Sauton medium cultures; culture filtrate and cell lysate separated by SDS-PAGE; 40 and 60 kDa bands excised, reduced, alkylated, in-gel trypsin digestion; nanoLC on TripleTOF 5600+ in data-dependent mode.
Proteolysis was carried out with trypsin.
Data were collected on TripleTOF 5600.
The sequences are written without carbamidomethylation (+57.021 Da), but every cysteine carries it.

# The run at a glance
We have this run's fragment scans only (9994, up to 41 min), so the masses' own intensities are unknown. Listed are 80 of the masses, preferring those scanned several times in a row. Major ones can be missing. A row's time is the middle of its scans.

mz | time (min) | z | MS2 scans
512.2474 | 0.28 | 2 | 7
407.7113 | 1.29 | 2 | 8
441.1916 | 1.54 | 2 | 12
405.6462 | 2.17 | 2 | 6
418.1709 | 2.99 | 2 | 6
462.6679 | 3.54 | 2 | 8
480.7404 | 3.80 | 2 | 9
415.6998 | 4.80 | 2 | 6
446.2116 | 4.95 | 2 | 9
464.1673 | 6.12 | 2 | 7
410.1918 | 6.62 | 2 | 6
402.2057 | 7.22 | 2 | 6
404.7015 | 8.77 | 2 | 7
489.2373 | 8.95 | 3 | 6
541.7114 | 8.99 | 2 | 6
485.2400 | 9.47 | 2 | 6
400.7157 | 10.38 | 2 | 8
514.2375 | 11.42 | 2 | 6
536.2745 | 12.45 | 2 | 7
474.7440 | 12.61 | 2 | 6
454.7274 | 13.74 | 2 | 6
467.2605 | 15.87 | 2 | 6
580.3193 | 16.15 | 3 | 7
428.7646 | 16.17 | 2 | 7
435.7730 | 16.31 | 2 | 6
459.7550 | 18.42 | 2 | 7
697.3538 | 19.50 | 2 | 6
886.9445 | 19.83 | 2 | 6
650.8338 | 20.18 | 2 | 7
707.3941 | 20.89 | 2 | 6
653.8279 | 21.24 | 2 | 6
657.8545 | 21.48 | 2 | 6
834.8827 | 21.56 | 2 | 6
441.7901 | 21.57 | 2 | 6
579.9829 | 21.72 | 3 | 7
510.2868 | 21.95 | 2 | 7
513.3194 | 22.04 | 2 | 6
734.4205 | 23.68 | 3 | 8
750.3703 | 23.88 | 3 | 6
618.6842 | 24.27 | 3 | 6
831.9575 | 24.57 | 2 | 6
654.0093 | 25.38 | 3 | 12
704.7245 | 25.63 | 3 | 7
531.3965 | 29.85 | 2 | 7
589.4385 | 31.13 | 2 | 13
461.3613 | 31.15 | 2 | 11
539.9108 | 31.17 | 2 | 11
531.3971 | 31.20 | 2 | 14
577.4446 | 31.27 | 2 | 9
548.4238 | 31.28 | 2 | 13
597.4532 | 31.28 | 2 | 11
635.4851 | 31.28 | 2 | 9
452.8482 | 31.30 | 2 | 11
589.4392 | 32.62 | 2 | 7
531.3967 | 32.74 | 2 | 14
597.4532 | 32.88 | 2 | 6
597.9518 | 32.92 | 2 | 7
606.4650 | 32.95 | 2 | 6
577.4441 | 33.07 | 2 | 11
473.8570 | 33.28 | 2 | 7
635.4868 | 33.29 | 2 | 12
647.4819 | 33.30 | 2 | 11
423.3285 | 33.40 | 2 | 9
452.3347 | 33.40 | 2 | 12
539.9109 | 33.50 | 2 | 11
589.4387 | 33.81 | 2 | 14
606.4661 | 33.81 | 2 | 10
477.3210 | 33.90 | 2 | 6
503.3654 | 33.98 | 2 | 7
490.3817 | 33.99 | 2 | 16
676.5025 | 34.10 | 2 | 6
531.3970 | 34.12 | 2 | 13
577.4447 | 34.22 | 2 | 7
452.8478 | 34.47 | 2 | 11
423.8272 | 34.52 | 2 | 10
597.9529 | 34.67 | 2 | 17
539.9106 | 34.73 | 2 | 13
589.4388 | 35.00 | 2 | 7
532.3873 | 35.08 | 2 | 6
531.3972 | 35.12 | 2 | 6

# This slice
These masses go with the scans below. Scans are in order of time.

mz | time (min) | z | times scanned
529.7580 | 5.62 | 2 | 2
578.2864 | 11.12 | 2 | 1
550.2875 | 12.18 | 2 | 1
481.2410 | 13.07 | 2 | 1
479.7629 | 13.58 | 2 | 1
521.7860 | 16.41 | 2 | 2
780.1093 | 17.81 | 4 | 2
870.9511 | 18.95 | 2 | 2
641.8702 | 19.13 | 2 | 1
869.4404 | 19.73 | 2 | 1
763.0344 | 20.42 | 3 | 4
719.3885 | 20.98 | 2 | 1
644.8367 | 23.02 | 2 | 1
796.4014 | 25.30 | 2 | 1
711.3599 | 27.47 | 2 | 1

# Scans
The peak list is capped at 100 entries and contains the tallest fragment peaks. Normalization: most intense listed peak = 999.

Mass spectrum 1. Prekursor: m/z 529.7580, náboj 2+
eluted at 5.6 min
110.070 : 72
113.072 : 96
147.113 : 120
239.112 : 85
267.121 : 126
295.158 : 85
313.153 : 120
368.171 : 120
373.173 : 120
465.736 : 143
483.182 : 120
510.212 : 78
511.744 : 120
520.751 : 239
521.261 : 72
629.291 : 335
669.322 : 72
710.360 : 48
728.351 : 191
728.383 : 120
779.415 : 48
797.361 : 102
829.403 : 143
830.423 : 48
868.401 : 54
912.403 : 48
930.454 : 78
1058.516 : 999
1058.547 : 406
Leading candidate: AGTTVTHEDK, 0.99
Peak identities: 147.113 = y1, 629.291 = y5, 728.351 = y6, 829.403 = y7, 930.454 = y8, 465.736 = y8^2, 797.361 = b8, 912.403 = b9, 373.173 = y3-H2O, 710.360 = y6-H2O, 313.153 = b4-H2O, 520.751 = parent-H2O^2, 1058.516 = parent, 239.112 = int. TH, 483.182 = int. THED, 110.070 = imm H, 521.261 = parent-H2O^2 13C

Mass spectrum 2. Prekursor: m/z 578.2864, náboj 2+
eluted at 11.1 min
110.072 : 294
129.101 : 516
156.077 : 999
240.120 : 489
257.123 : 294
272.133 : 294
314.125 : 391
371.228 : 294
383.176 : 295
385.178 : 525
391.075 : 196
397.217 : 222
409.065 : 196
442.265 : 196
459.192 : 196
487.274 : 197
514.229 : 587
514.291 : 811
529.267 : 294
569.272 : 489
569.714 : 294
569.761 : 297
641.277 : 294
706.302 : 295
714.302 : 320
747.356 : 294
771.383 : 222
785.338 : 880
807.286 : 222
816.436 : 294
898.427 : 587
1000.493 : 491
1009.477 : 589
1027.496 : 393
Leading candidate: KELAEAEAGTH, 0.99
Peak identities: 156.077 = y1, 257.123 = y2, 385.178 = y4, 514.229 = y5, 714.302 = y7, 785.338 = y8, 898.427 = y9, 371.228 = b3, 442.265 = b4, 771.383 = b7, 1000.493 = b10, 569.272 = parent-H2O^2, 569.761 = parent-NH3^2, 110.072 = imm H

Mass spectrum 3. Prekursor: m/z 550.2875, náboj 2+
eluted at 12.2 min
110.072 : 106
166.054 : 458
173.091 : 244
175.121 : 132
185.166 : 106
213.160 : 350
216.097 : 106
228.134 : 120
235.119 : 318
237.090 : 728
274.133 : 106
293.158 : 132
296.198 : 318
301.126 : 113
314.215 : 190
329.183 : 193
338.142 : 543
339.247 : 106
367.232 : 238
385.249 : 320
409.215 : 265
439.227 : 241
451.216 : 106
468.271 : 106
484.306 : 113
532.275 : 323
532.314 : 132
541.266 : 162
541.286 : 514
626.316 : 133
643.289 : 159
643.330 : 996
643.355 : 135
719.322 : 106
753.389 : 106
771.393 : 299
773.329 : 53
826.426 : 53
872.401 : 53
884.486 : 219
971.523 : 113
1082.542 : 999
Leading candidate: QSLQPHYAR, 0.90
Peak identities: 175.121 = y1, 409.215 = y3, 643.330 = y5, 771.393 = y6, 884.486 = y7, 971.523 = y8, 216.097 = b2, 329.183 = b3, 626.316 = y5-NH3, 439.227 = b4-H2O, 541.286 = parent-H2O^2, 110.072 = imm H

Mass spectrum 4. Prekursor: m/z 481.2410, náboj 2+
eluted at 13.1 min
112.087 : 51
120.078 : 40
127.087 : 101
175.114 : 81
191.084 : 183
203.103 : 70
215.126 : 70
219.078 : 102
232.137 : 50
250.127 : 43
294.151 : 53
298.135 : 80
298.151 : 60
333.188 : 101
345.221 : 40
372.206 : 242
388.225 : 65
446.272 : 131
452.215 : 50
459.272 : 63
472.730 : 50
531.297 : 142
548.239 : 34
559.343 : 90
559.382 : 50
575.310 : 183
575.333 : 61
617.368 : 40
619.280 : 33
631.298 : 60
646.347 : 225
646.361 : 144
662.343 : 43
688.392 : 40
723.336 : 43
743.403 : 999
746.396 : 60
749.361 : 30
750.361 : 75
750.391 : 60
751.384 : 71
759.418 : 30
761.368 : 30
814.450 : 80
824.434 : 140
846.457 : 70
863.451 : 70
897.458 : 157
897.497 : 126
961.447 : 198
Leading candidate: M(ox)APAELTGR, 0.99
Peak identities: 175.114 = y1, 232.137 = y2, 333.188 = y3, 446.272 = y4, 575.310 = y5, 646.347 = y6, 743.403 = y7, 372.206 = y7^2, 814.450 = y8, 219.078 = b2, 215.126 = y4-NH3^2, 452.215 = b5-CH4SO, 191.084 = a2, 472.730 = parent-NH3^2, 298.135 = int. PAE, 112.087 = imm R-NH3

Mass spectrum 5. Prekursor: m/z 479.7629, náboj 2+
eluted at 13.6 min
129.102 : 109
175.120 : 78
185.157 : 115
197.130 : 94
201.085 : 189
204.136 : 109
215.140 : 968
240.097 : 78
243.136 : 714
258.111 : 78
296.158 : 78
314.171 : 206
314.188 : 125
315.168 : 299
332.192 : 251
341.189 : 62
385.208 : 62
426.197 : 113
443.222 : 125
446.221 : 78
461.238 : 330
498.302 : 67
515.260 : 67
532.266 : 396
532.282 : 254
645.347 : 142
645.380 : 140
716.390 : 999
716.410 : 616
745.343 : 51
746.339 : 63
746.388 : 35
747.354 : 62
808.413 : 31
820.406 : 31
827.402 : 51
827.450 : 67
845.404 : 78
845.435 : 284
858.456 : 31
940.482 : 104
Leading candidate: LEALAEQGK, 0.99
Peak identities: 204.136 = y2, 332.192 = y3, 461.238 = y4, 532.266 = y5, 645.347 = y6, 716.390 = y7, 845.435 = y8, 243.136 = b2, 314.171 = b3, 498.302 = b5, 129.102 = y1-H2O, 315.168 = y3-NH3, 443.222 = y4-H2O, 515.260 = y5-NH3, 827.402 = y8-H2O, 296.158 = b3-H2O, 215.140 = a2, 201.085 = int. EA, 240.097 = int. EQ-H2O, 258.111 = int. EQ, 385.208 = int. EALA

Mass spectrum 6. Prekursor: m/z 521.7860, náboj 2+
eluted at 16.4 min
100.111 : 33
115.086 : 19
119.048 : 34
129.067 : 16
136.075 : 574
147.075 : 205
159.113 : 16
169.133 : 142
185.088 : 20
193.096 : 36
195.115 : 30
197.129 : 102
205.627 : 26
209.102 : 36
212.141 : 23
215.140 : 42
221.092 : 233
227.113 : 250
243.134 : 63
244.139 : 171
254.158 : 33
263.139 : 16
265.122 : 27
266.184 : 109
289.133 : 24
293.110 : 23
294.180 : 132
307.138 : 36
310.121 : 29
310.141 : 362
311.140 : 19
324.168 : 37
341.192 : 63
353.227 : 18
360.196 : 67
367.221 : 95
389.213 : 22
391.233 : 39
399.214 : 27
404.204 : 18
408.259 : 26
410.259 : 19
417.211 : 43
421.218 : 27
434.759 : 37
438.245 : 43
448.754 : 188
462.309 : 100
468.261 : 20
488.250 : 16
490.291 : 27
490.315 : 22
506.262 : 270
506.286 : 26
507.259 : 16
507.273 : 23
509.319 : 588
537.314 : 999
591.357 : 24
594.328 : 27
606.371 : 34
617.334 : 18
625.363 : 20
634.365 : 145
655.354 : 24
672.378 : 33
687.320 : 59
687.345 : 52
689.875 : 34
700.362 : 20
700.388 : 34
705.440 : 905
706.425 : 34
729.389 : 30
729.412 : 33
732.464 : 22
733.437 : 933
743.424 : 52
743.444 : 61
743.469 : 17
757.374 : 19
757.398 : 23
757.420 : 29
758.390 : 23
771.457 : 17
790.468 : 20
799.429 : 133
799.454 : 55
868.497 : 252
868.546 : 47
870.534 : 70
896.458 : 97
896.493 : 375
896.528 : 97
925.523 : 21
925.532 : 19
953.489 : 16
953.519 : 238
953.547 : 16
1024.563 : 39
Leading candidate: SRPPVPVYGA, 0.99
Peak identities: 147.075 = y2, 310.141 = y3, 506.262 = y5, 799.429 = y8, 244.139 = b2, 341.192 = b3, 438.245 = b4, 537.314 = b5, 634.365 = b6, 733.437 = b7, 367.221 = b7^2, 896.493 = b8, 448.754 = b8^2, 953.519 = b9, 129.067 = y2-H2O, 227.113 = b2-NH3, 324.168 = b3-NH3, 421.218 = b4-NH3, 617.334 = b6-NH3, 468.261 = b9-H2O^2, 509.319 = a5, 606.371 = a6, 705.440 = a7, 868.497 = a8, 925.523 = a9, 169.133 = int. PV-CO, 193.096 = int. YG-CO, 195.115 = int. PP, 197.129 = int. PV, 221.092 = int. YG, 254.158 = int. RP, 263.139 = int. VY, 294.180 = int. PPV, 360.196 = int. PVY, 391.233 = int. PPVP, 417.211 = int. PVYG, 136.075 = imm Y, 311.140 = y3 13C, 507.259 = y5 13C, 507.273 = y5 13C

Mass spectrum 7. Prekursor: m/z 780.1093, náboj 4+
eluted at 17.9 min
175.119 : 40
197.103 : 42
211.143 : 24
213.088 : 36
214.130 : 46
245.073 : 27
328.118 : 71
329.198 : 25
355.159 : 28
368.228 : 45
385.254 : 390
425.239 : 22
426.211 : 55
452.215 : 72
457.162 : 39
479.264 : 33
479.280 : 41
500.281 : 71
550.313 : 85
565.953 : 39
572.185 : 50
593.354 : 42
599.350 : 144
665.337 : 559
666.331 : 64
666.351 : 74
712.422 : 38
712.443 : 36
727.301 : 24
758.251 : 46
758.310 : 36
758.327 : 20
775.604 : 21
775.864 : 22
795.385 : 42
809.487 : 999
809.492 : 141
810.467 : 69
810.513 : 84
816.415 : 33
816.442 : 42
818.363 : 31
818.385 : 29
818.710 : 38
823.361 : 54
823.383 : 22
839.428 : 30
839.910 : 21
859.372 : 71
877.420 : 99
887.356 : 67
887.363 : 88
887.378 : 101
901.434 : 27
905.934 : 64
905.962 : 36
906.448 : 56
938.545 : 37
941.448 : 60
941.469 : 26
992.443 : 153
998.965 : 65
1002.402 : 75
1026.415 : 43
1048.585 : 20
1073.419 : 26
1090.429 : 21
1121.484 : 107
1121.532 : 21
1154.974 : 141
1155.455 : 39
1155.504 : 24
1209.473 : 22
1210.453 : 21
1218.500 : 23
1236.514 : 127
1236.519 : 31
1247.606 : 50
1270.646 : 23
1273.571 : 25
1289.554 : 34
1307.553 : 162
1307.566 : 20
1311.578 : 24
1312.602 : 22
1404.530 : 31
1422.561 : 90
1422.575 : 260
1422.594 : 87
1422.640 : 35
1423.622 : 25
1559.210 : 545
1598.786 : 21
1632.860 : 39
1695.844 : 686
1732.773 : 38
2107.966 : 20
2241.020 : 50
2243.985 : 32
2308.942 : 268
Leading candidate: GRPPAADPDDEDADPGRDGM(ox)QEPLVDPLR, 0.99
Peak identities: 175.119 = y1, 385.254 = y3, 500.281 = y4, 599.350 = y5, 712.443 = y6, 809.487 = y7, 938.545 = y8, 1270.646 = y11, 1598.786 = y14, 1695.844 = y15, 565.953 = y15^3, 905.934 = y16^2, 941.469 = y17^2, 998.965 = y18^2, 666.331 = y18^3, 2241.020 = y20, 818.363 = y22^3, 214.130 = b2, 479.280 = b5, 550.313 = b6, 665.337 = b7, 877.420 = b9, 992.443 = b10, 1121.484 = b11, 1236.514 = b12, 1307.553 = b13, 1422.575 = b14, 1732.773 = b17, 1026.415 = b20^2, 1090.429 = b21^2, 727.301 = b21^3, 2308.942 = b22, 1154.974 = b22^2, 368.228 = y3-NH3, 1048.585 = y9-H2O, 839.428 = y15-H2O^2, 839.910 = y15-NH3^2, 2107.966 = y19-H2O, 1311.578 = y24-NH3^2, 197.103 = b2-NH3, 1218.500 = b12-H2O, 1289.554 = b13-H2O, 775.604 = parent-H2O^4, 775.864 = parent-NH3^4, 1559.210 = parent^2, 211.143 = int. PL, 213.088 = int. DP, 245.073 = int. DE, 328.118 = int. DPD, 355.159 = int. QEP, 425.239 = int. PLVD, 426.211 = int. DPGR, 452.215 = int. PPAAD, 457.162 = int. PDDE, 572.185 = int. PDDED, 666.351 = b7 13C, 818.710 = y22^3 13C, 906.448 = y16^2 13C

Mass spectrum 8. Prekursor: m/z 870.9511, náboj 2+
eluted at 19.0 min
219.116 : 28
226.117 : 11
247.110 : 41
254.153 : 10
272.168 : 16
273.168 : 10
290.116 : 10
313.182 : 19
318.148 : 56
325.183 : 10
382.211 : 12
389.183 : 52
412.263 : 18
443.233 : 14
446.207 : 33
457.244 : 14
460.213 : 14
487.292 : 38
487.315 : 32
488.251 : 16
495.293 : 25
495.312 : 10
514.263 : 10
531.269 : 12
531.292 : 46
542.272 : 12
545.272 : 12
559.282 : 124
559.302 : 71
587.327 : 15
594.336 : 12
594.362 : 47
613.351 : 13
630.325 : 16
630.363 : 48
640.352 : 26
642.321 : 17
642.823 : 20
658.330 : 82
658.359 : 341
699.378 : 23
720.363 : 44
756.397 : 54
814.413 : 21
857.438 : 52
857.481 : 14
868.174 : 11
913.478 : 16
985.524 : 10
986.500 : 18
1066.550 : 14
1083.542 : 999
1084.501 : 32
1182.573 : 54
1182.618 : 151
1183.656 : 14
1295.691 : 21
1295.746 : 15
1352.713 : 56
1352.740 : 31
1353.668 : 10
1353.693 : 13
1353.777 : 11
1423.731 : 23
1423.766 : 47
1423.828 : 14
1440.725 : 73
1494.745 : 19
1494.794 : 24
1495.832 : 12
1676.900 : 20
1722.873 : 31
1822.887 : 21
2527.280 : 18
Leading candidate: M(ox)VAAGLVPETGPDALQR, 0.99
Peak identities: 487.292 = y4, 699.378 = y6, 756.397 = y7, 857.438 = y8, 986.500 = y9, 1083.542 = y10, 542.272 = y10^2, 1182.618 = y11, 1295.691 = y12, 1352.713 = y13, 1423.766 = y14, 1494.794 = y15, 247.110 = b2, 318.148 = b3, 389.183 = b4, 446.207 = b5, 559.282 = b6, 658.359 = b7, 985.524 = b10, 254.153 = b3-CH4SO, 325.183 = b4-CH4SO, 382.211 = b5-CH4SO, 495.293 = b6-CH4SO, 594.362 = b7-CH4SO, 640.352 = b7-H2O, 219.116 = a2, 531.292 = a6, 630.363 = a7, 313.182 = int. ALQ, 1353.693 = y13 13C

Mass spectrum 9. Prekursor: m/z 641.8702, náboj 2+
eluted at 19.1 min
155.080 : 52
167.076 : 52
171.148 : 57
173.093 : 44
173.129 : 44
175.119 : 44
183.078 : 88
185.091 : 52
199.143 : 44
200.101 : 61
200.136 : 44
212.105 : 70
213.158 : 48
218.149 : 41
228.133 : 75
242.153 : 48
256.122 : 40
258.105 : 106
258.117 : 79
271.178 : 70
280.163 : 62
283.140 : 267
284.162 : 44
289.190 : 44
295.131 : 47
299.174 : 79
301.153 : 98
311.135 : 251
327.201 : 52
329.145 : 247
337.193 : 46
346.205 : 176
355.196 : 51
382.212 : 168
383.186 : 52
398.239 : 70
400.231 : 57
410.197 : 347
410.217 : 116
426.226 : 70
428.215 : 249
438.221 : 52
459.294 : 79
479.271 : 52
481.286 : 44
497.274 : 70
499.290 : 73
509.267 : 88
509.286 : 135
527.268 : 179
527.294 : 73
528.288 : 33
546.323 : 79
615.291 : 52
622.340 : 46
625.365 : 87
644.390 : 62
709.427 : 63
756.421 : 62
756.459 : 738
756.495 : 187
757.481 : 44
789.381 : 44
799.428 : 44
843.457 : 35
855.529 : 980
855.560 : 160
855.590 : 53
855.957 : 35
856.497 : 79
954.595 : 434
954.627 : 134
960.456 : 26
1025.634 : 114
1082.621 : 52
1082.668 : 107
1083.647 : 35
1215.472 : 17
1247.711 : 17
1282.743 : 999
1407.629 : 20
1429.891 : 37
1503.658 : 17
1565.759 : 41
Leading candidate: EAGAVVIPSIGAAK, 0.99
Peak identities: 218.149 = y2, 289.190 = y3, 346.205 = y4, 459.294 = y5, 546.323 = y6, 756.459 = y8, 855.529 = y9, 954.595 = y10, 1025.634 = y11, 1082.668 = y12, 258.105 = b3, 329.145 = b4, 428.215 = b5, 200.136 = y2-H2O, 271.178 = y3-H2O, 625.365 = y7-H2O, 183.078 = b2-H2O, 311.135 = b4-H2O, 410.197 = b5-H2O, 509.267 = b6-H2O, 173.093 = a2, 301.153 = a4, 1282.743 = parent, 171.148 = int. VV-CO, 185.091 = int. PS, 199.143 = int. VV, 200.101 = int. AGA, 213.158 = int. VI, 228.133 = int. GAV, 242.153 = int. IGA, 299.174 = int. AGAV, 327.201 = int. GAVV, 355.196 = int. PSIG, 497.274 = int. PSIGAA

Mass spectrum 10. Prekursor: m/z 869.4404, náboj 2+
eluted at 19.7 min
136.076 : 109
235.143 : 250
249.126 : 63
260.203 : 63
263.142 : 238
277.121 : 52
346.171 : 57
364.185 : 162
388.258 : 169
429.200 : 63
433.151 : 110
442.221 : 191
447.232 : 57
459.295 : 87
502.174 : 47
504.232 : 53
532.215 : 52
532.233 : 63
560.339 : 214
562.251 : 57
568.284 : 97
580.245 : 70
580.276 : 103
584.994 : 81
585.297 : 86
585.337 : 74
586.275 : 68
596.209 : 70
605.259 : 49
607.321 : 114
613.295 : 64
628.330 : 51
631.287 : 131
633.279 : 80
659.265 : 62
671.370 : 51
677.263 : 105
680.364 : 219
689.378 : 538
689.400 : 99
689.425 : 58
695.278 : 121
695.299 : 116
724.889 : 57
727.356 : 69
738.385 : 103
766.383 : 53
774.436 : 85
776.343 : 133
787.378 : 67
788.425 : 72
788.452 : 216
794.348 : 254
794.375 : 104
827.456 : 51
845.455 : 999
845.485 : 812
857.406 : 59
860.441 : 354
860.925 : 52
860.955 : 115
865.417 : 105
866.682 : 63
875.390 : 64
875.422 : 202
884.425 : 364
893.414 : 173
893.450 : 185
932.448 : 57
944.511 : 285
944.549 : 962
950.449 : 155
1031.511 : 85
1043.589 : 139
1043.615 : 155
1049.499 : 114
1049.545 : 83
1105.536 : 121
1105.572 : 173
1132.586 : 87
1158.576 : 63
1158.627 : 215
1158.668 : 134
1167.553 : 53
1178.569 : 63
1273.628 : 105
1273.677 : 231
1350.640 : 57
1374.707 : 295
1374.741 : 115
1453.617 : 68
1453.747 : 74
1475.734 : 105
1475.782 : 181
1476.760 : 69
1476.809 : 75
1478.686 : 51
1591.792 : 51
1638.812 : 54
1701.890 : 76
Leading candidate: VYTTDDVVGVETAGALK, 0.90
Peak identities: 260.203 = y2, 388.258 = y4, 459.295 = y5, 560.339 = y6, 689.378 = y7, 788.452 = y8, 845.485 = y9, 944.549 = y10, 1043.615 = y11, 1158.627 = y12, 1273.677 = y13, 1374.707 = y14, 1475.782 = y15, 738.385 = y15^2, 1638.812 = y16, 263.142 = b2, 364.185 = b3, 580.276 = b5, 695.278 = b6, 794.348 = b7, 893.414 = b8, 950.449 = b9, 1049.499 = b10, 1178.569 = b11, 1350.640 = b13, 1478.686 = b15, 1591.792 = b16, 671.370 = y7-H2O, 827.456 = y9-H2O, 628.330 = y13-H2O^2, 346.171 = b3-H2O, 447.232 = b4-H2O, 562.251 = b5-H2O, 677.263 = b6-H2O, 776.343 = b7-H2O, 875.422 = b8-H2O, 932.448 = b9-H2O, 1031.511 = b10-H2O, 235.143 = a2, 860.441 = parent-H2O^2, 860.925 = parent-NH3^2, 429.200 = int. DDVV, 433.151 = int. TTDD, 136.076 = imm Y, 860.955 = parent-H2O^2 13C, 1476.809 = y15 13C

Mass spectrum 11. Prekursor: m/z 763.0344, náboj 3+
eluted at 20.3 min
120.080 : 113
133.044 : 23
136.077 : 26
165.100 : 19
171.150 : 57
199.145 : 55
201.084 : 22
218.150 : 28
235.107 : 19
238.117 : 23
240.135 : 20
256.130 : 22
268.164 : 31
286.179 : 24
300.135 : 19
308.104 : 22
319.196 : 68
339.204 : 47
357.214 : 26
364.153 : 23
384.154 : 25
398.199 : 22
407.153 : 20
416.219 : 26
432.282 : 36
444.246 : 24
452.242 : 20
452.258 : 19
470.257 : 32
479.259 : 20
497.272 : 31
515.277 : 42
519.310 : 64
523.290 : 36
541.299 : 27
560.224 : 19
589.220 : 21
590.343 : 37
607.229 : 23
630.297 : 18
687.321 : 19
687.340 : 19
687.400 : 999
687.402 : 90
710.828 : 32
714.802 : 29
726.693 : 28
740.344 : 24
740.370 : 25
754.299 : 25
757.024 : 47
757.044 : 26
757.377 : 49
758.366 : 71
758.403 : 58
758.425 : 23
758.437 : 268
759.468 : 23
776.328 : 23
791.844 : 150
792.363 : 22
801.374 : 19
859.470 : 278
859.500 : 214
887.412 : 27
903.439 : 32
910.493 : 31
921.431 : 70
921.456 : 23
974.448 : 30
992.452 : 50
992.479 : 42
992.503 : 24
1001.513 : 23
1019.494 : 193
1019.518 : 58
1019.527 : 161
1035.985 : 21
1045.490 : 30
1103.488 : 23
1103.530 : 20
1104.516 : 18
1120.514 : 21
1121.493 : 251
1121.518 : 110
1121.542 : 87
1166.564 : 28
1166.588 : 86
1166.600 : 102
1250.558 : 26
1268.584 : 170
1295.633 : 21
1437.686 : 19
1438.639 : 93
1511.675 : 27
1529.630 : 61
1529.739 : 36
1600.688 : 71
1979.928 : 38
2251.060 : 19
Leading candidate: VVSASAN(deam)GAYAEFCTAPASLTAK, 0.98
Peak identities: 218.150 = y2, 319.196 = y3, 432.282 = y4, 519.310 = y5, 590.343 = y6, 687.402 = y7, 758.437 = y8, 859.500 = y9, 1019.518 = y10, 1166.588 = y11, 1295.633 = y12, 1529.739 = y14, 199.145 = b2, 286.179 = b3, 357.214 = b4, 444.246 = b5, 515.277 = b6, 630.297 = b7, 687.340 = b8, 758.366 = b9, 921.431 = b10, 992.479 = b11, 1121.518 = b12, 1268.584 = b13, 1529.630 = b15, 1600.688 = b16, 1001.513 = y10-H2O, 792.363 = y15-NH3^2, 992.452 = y20-H2O^2, 1035.985 = y21-H2O^2, 268.164 = b3-H2O, 339.204 = b4-H2O, 497.272 = b6-H2O, 740.370 = b9-H2O, 903.439 = b10-H2O, 974.448 = b11-H2O, 1103.488 = b12-H2O, 1104.516 = b12-NH3, 1250.558 = b13-H2O, 1511.675 = b15-H2O, 171.150 = a2, 757.024 = parent-H2O^3, 757.377 = parent-NH3^3, 201.084 = int. AE, 235.107 = int. AY, 238.117 = int. PAS-H2O, 240.135 = int. APA, 256.130 = int. PAS, 308.104 = int. FC, 364.153 = int. YAE, 407.153 = int. N(deam)GAY, 470.257 = int. PASLT, 541.299 = int. PASLTA, 120.080 = imm F, 133.044 = imm C(cam), 136.077 = imm Y

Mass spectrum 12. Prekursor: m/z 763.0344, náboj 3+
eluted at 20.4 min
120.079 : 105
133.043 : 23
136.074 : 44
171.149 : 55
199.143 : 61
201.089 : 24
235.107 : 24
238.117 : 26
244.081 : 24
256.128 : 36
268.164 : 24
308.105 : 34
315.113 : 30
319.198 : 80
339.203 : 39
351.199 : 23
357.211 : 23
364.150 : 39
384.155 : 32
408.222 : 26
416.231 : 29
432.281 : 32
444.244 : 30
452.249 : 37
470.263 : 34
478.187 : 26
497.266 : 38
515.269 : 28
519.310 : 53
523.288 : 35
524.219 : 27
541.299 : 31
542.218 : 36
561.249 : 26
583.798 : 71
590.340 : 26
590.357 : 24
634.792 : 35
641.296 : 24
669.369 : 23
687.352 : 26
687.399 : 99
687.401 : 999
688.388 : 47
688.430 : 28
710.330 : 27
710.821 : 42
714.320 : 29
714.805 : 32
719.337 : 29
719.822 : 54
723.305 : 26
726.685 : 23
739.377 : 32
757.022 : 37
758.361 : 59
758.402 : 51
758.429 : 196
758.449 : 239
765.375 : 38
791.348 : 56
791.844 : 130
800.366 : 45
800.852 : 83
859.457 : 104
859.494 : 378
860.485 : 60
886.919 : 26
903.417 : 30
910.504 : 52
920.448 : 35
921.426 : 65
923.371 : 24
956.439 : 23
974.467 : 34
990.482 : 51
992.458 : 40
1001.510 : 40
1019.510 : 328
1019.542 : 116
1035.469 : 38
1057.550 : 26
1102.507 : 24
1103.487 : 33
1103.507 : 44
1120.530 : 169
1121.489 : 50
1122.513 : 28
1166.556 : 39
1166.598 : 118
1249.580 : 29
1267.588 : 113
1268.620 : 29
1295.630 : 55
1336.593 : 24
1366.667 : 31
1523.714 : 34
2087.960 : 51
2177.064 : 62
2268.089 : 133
The same precursor as scan 11 and at about the same time. Recurring here: scan 11's y5, y6, y7, y8, y9, y10, y11 and y12.
Leading candidate: VVSASAN(deam)GAYAEFCTAPASLTAK, 0.95
Peak identities: 319.198 = y3, 432.281 = y4, 519.310 = y5, 590.357 = y6, 687.401 = y7, 758.449 = y8, 859.494 = y9, 1019.510 = y10, 1166.598 = y11, 583.798 = y11^2, 1295.630 = y12, 1366.667 = y13, 765.375 = y14^2, 886.919 = y17^2, 199.143 = b2, 357.211 = b4, 444.244 = b5, 515.269 = b6, 687.352 = b8, 758.361 = b9, 921.426 = b10, 992.458 = b11, 1121.489 = b12, 1268.620 = b13, 669.369 = y7-H2O, 1001.510 = y10-H2O, 268.164 = b3-H2O, 339.203 = b4-H2O, 497.266 = b6-H2O, 903.417 = b10-H2O, 974.467 = b11-H2O, 1103.507 = b12-H2O, 171.149 = a2, 757.022 = parent-H2O^3, 201.089 = int. AE, 235.107 = int. AY, 238.117 = int. PAS-H2O, 256.128 = int. PAS, 308.105 = int. FC, 364.150 = int. YAE, 470.263 = int. PASLT, 541.299 = int. PASLTA, 120.079 = imm F, 133.043 = imm C(cam), 136.074 = imm Y, 860.485 = y9 13C

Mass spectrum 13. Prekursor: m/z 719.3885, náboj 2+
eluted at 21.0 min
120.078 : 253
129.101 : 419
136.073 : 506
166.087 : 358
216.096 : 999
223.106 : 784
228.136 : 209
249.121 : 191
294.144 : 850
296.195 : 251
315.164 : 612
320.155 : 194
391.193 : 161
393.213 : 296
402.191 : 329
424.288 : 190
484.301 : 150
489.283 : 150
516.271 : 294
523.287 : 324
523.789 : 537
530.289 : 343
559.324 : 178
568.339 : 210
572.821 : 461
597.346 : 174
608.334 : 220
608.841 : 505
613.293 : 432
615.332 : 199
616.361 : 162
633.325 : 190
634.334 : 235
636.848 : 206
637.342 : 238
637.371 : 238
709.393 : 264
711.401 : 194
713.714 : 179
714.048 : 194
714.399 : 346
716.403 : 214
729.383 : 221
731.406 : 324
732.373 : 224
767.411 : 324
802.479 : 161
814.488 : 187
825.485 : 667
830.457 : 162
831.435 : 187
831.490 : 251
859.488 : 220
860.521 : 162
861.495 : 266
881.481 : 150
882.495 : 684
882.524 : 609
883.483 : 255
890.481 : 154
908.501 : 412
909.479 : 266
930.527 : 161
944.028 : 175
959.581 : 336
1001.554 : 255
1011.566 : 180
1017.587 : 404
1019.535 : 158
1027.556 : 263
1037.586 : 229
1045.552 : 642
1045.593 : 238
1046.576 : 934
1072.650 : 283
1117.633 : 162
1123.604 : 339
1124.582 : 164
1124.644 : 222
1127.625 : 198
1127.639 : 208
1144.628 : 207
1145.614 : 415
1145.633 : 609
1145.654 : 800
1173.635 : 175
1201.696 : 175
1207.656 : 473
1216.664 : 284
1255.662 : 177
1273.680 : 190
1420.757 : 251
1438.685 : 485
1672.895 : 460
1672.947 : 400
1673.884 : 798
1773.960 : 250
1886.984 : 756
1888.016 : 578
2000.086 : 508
Leading candidate: TNVSKPVVGYVAGF, 0.99
Peak identities: 166.087 = y1, 223.106 = y2, 294.144 = y3, 393.213 = y4, 613.293 = y6, 908.501 = y9, 1123.604 = y11, 216.096 = b2, 315.164 = b3, 402.191 = b4, 530.289 = b5, 825.485 = b8, 882.495 = b9, 1045.552 = b10, 523.287 = b10^2, 1144.628 = b11, 572.821 = b11^2, 608.334 = b12^2, 636.848 = b13^2, 1019.535 = y10-NH3, 709.393 = b7-NH3, 1027.556 = b10-H2O, 1127.625 = b11-NH3, 1255.662 = b13-NH3, 228.136 = int. VAG, 296.195 = int. PVV, 320.155 = int. VGY, 391.193 = int. GYVA, 424.288 = int. KPVV, 516.271 = int. PVVGY, 120.078 = imm F, 136.073 = imm Y, 637.342 = b13^2 13C

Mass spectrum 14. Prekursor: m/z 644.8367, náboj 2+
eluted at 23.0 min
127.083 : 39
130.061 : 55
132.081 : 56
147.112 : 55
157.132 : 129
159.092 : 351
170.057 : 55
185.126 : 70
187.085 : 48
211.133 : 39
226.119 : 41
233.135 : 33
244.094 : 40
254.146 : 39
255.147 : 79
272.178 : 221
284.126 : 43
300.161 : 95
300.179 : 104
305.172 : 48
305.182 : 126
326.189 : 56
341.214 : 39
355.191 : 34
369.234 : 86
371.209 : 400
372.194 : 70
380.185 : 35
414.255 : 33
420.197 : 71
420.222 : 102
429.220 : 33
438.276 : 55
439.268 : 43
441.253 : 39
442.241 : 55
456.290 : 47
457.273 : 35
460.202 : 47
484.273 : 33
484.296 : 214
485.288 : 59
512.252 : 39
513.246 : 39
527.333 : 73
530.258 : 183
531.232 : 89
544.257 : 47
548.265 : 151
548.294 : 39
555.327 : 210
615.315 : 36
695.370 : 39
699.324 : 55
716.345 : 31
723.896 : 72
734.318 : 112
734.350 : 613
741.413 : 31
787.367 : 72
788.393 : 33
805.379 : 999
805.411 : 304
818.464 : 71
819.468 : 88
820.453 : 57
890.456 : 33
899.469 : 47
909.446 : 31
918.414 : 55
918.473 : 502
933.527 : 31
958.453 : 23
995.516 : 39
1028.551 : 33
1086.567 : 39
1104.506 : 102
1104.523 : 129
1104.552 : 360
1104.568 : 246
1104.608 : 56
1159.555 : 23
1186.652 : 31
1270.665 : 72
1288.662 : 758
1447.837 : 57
Leading candidate: AIWLAWQDGTK, 0.99
Peak identities: 147.112 = y1, 305.182 = y3, 420.197 = y4, 548.265 = y5, 734.350 = y6, 805.379 = y7, 918.473 = y8, 1104.552 = y9, 185.126 = b2, 371.209 = b3, 484.296 = b4, 555.327 = b5, 741.413 = b6, 530.258 = y5-H2O, 531.232 = y5-NH3, 716.345 = y6-H2O, 787.367 = y7-H2O, 1086.567 = y9-H2O, 544.257 = y9-NH3^2, 157.132 = a2, 456.290 = a4, 527.333 = a5, 1288.662 = parent, 244.094 = int. QD, 159.092 = imm W

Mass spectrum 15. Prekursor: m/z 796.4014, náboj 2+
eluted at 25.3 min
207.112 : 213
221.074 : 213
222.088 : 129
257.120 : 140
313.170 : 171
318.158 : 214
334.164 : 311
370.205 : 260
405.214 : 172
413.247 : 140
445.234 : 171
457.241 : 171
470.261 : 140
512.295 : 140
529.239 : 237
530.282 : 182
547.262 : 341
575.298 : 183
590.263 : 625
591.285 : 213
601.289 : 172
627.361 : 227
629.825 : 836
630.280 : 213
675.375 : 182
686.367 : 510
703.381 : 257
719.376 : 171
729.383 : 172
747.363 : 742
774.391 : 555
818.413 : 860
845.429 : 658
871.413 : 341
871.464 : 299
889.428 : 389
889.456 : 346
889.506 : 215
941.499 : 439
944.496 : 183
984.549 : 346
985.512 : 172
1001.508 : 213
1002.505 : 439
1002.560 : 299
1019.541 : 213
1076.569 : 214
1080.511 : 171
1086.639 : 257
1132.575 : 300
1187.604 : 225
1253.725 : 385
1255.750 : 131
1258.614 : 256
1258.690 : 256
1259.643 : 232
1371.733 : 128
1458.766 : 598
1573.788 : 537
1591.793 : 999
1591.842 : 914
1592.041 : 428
Leading candidate: M(ox)GISAATVAALGQALSD, 0.99
Peak identities: 221.074 = y2, 334.164 = y3, 405.214 = y4, 590.263 = y6, 703.381 = y7, 774.391 = y8, 845.429 = y9, 944.496 = y10, 318.158 = b3, 547.262 = b6, 747.363 = b8, 818.413 = b9, 889.456 = b10, 1002.505 = b11, 1187.604 = b13, 1258.614 = b14, 1371.733 = b15, 1458.766 = b16, 529.239 = b6-H2O, 630.280 = b7-H2O, 729.383 = b8-H2O, 871.413 = b10-H2O, 984.549 = b11-H2O, 719.376 = a8, 1591.793 = parent, 257.120 = int. GQA, 370.205 = int. ALGQ

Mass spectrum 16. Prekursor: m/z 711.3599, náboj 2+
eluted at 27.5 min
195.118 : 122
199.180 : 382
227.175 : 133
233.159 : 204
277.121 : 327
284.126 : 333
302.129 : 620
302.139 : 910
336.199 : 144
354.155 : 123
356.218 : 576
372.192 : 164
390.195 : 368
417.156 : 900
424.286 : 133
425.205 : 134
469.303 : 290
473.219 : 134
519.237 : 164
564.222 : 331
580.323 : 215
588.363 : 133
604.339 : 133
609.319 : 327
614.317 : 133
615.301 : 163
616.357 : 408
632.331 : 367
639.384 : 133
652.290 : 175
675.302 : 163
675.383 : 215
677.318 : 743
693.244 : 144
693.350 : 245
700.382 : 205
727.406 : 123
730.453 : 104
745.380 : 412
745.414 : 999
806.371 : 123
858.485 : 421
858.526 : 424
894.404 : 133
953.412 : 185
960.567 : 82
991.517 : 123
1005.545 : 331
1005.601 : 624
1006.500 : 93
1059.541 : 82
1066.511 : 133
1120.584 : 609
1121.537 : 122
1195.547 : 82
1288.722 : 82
Leading candidate: LIELFELFDPAD, 0.99
Peak identities: 302.139 = y3, 417.156 = y4, 564.222 = y5, 677.318 = y6, 806.371 = y7, 953.412 = y8, 1066.511 = y9, 1195.547 = y10, 227.175 = b2, 356.218 = b3, 469.303 = b4, 616.357 = b5, 745.414 = b6, 858.485 = b7, 1005.545 = b8, 1120.584 = b9, 1288.722 = b11, 284.126 = y3-H2O, 727.406 = b6-H2O, 199.180 = a2, 277.121 = int. FE, 372.192 = int. ELF-H2O, 390.195 = int. ELF, 519.237 = int. ELFE

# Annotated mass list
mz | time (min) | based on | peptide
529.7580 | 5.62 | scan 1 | AGTTVTHEDK
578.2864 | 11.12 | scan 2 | KELAEAEAGTH
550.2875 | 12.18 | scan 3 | QSLQPHYAR
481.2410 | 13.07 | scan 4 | M(ox)APAELTGR
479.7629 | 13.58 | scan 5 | LEALAEQGK
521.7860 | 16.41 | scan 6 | SRPPVPVYGA
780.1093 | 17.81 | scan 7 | GRPPAADPDDEDADPGRDGM(ox)QEPLVDPLR
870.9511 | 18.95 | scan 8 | M(ox)VAAGLVPETGPDALQR
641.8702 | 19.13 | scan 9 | EAGAVVIPSIGAAK
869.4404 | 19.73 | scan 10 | VYTTDDVVGVETAGALK
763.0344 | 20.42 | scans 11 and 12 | VVSASAN(deam)GAYAEFCTAPASLTAK
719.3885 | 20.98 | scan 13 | TNVSKPVVGYVAGF
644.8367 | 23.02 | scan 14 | AIWLAWQDGTK
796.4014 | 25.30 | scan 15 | M(ox)GISAATVAALGQALSD
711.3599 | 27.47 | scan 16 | LIELFELFDPAD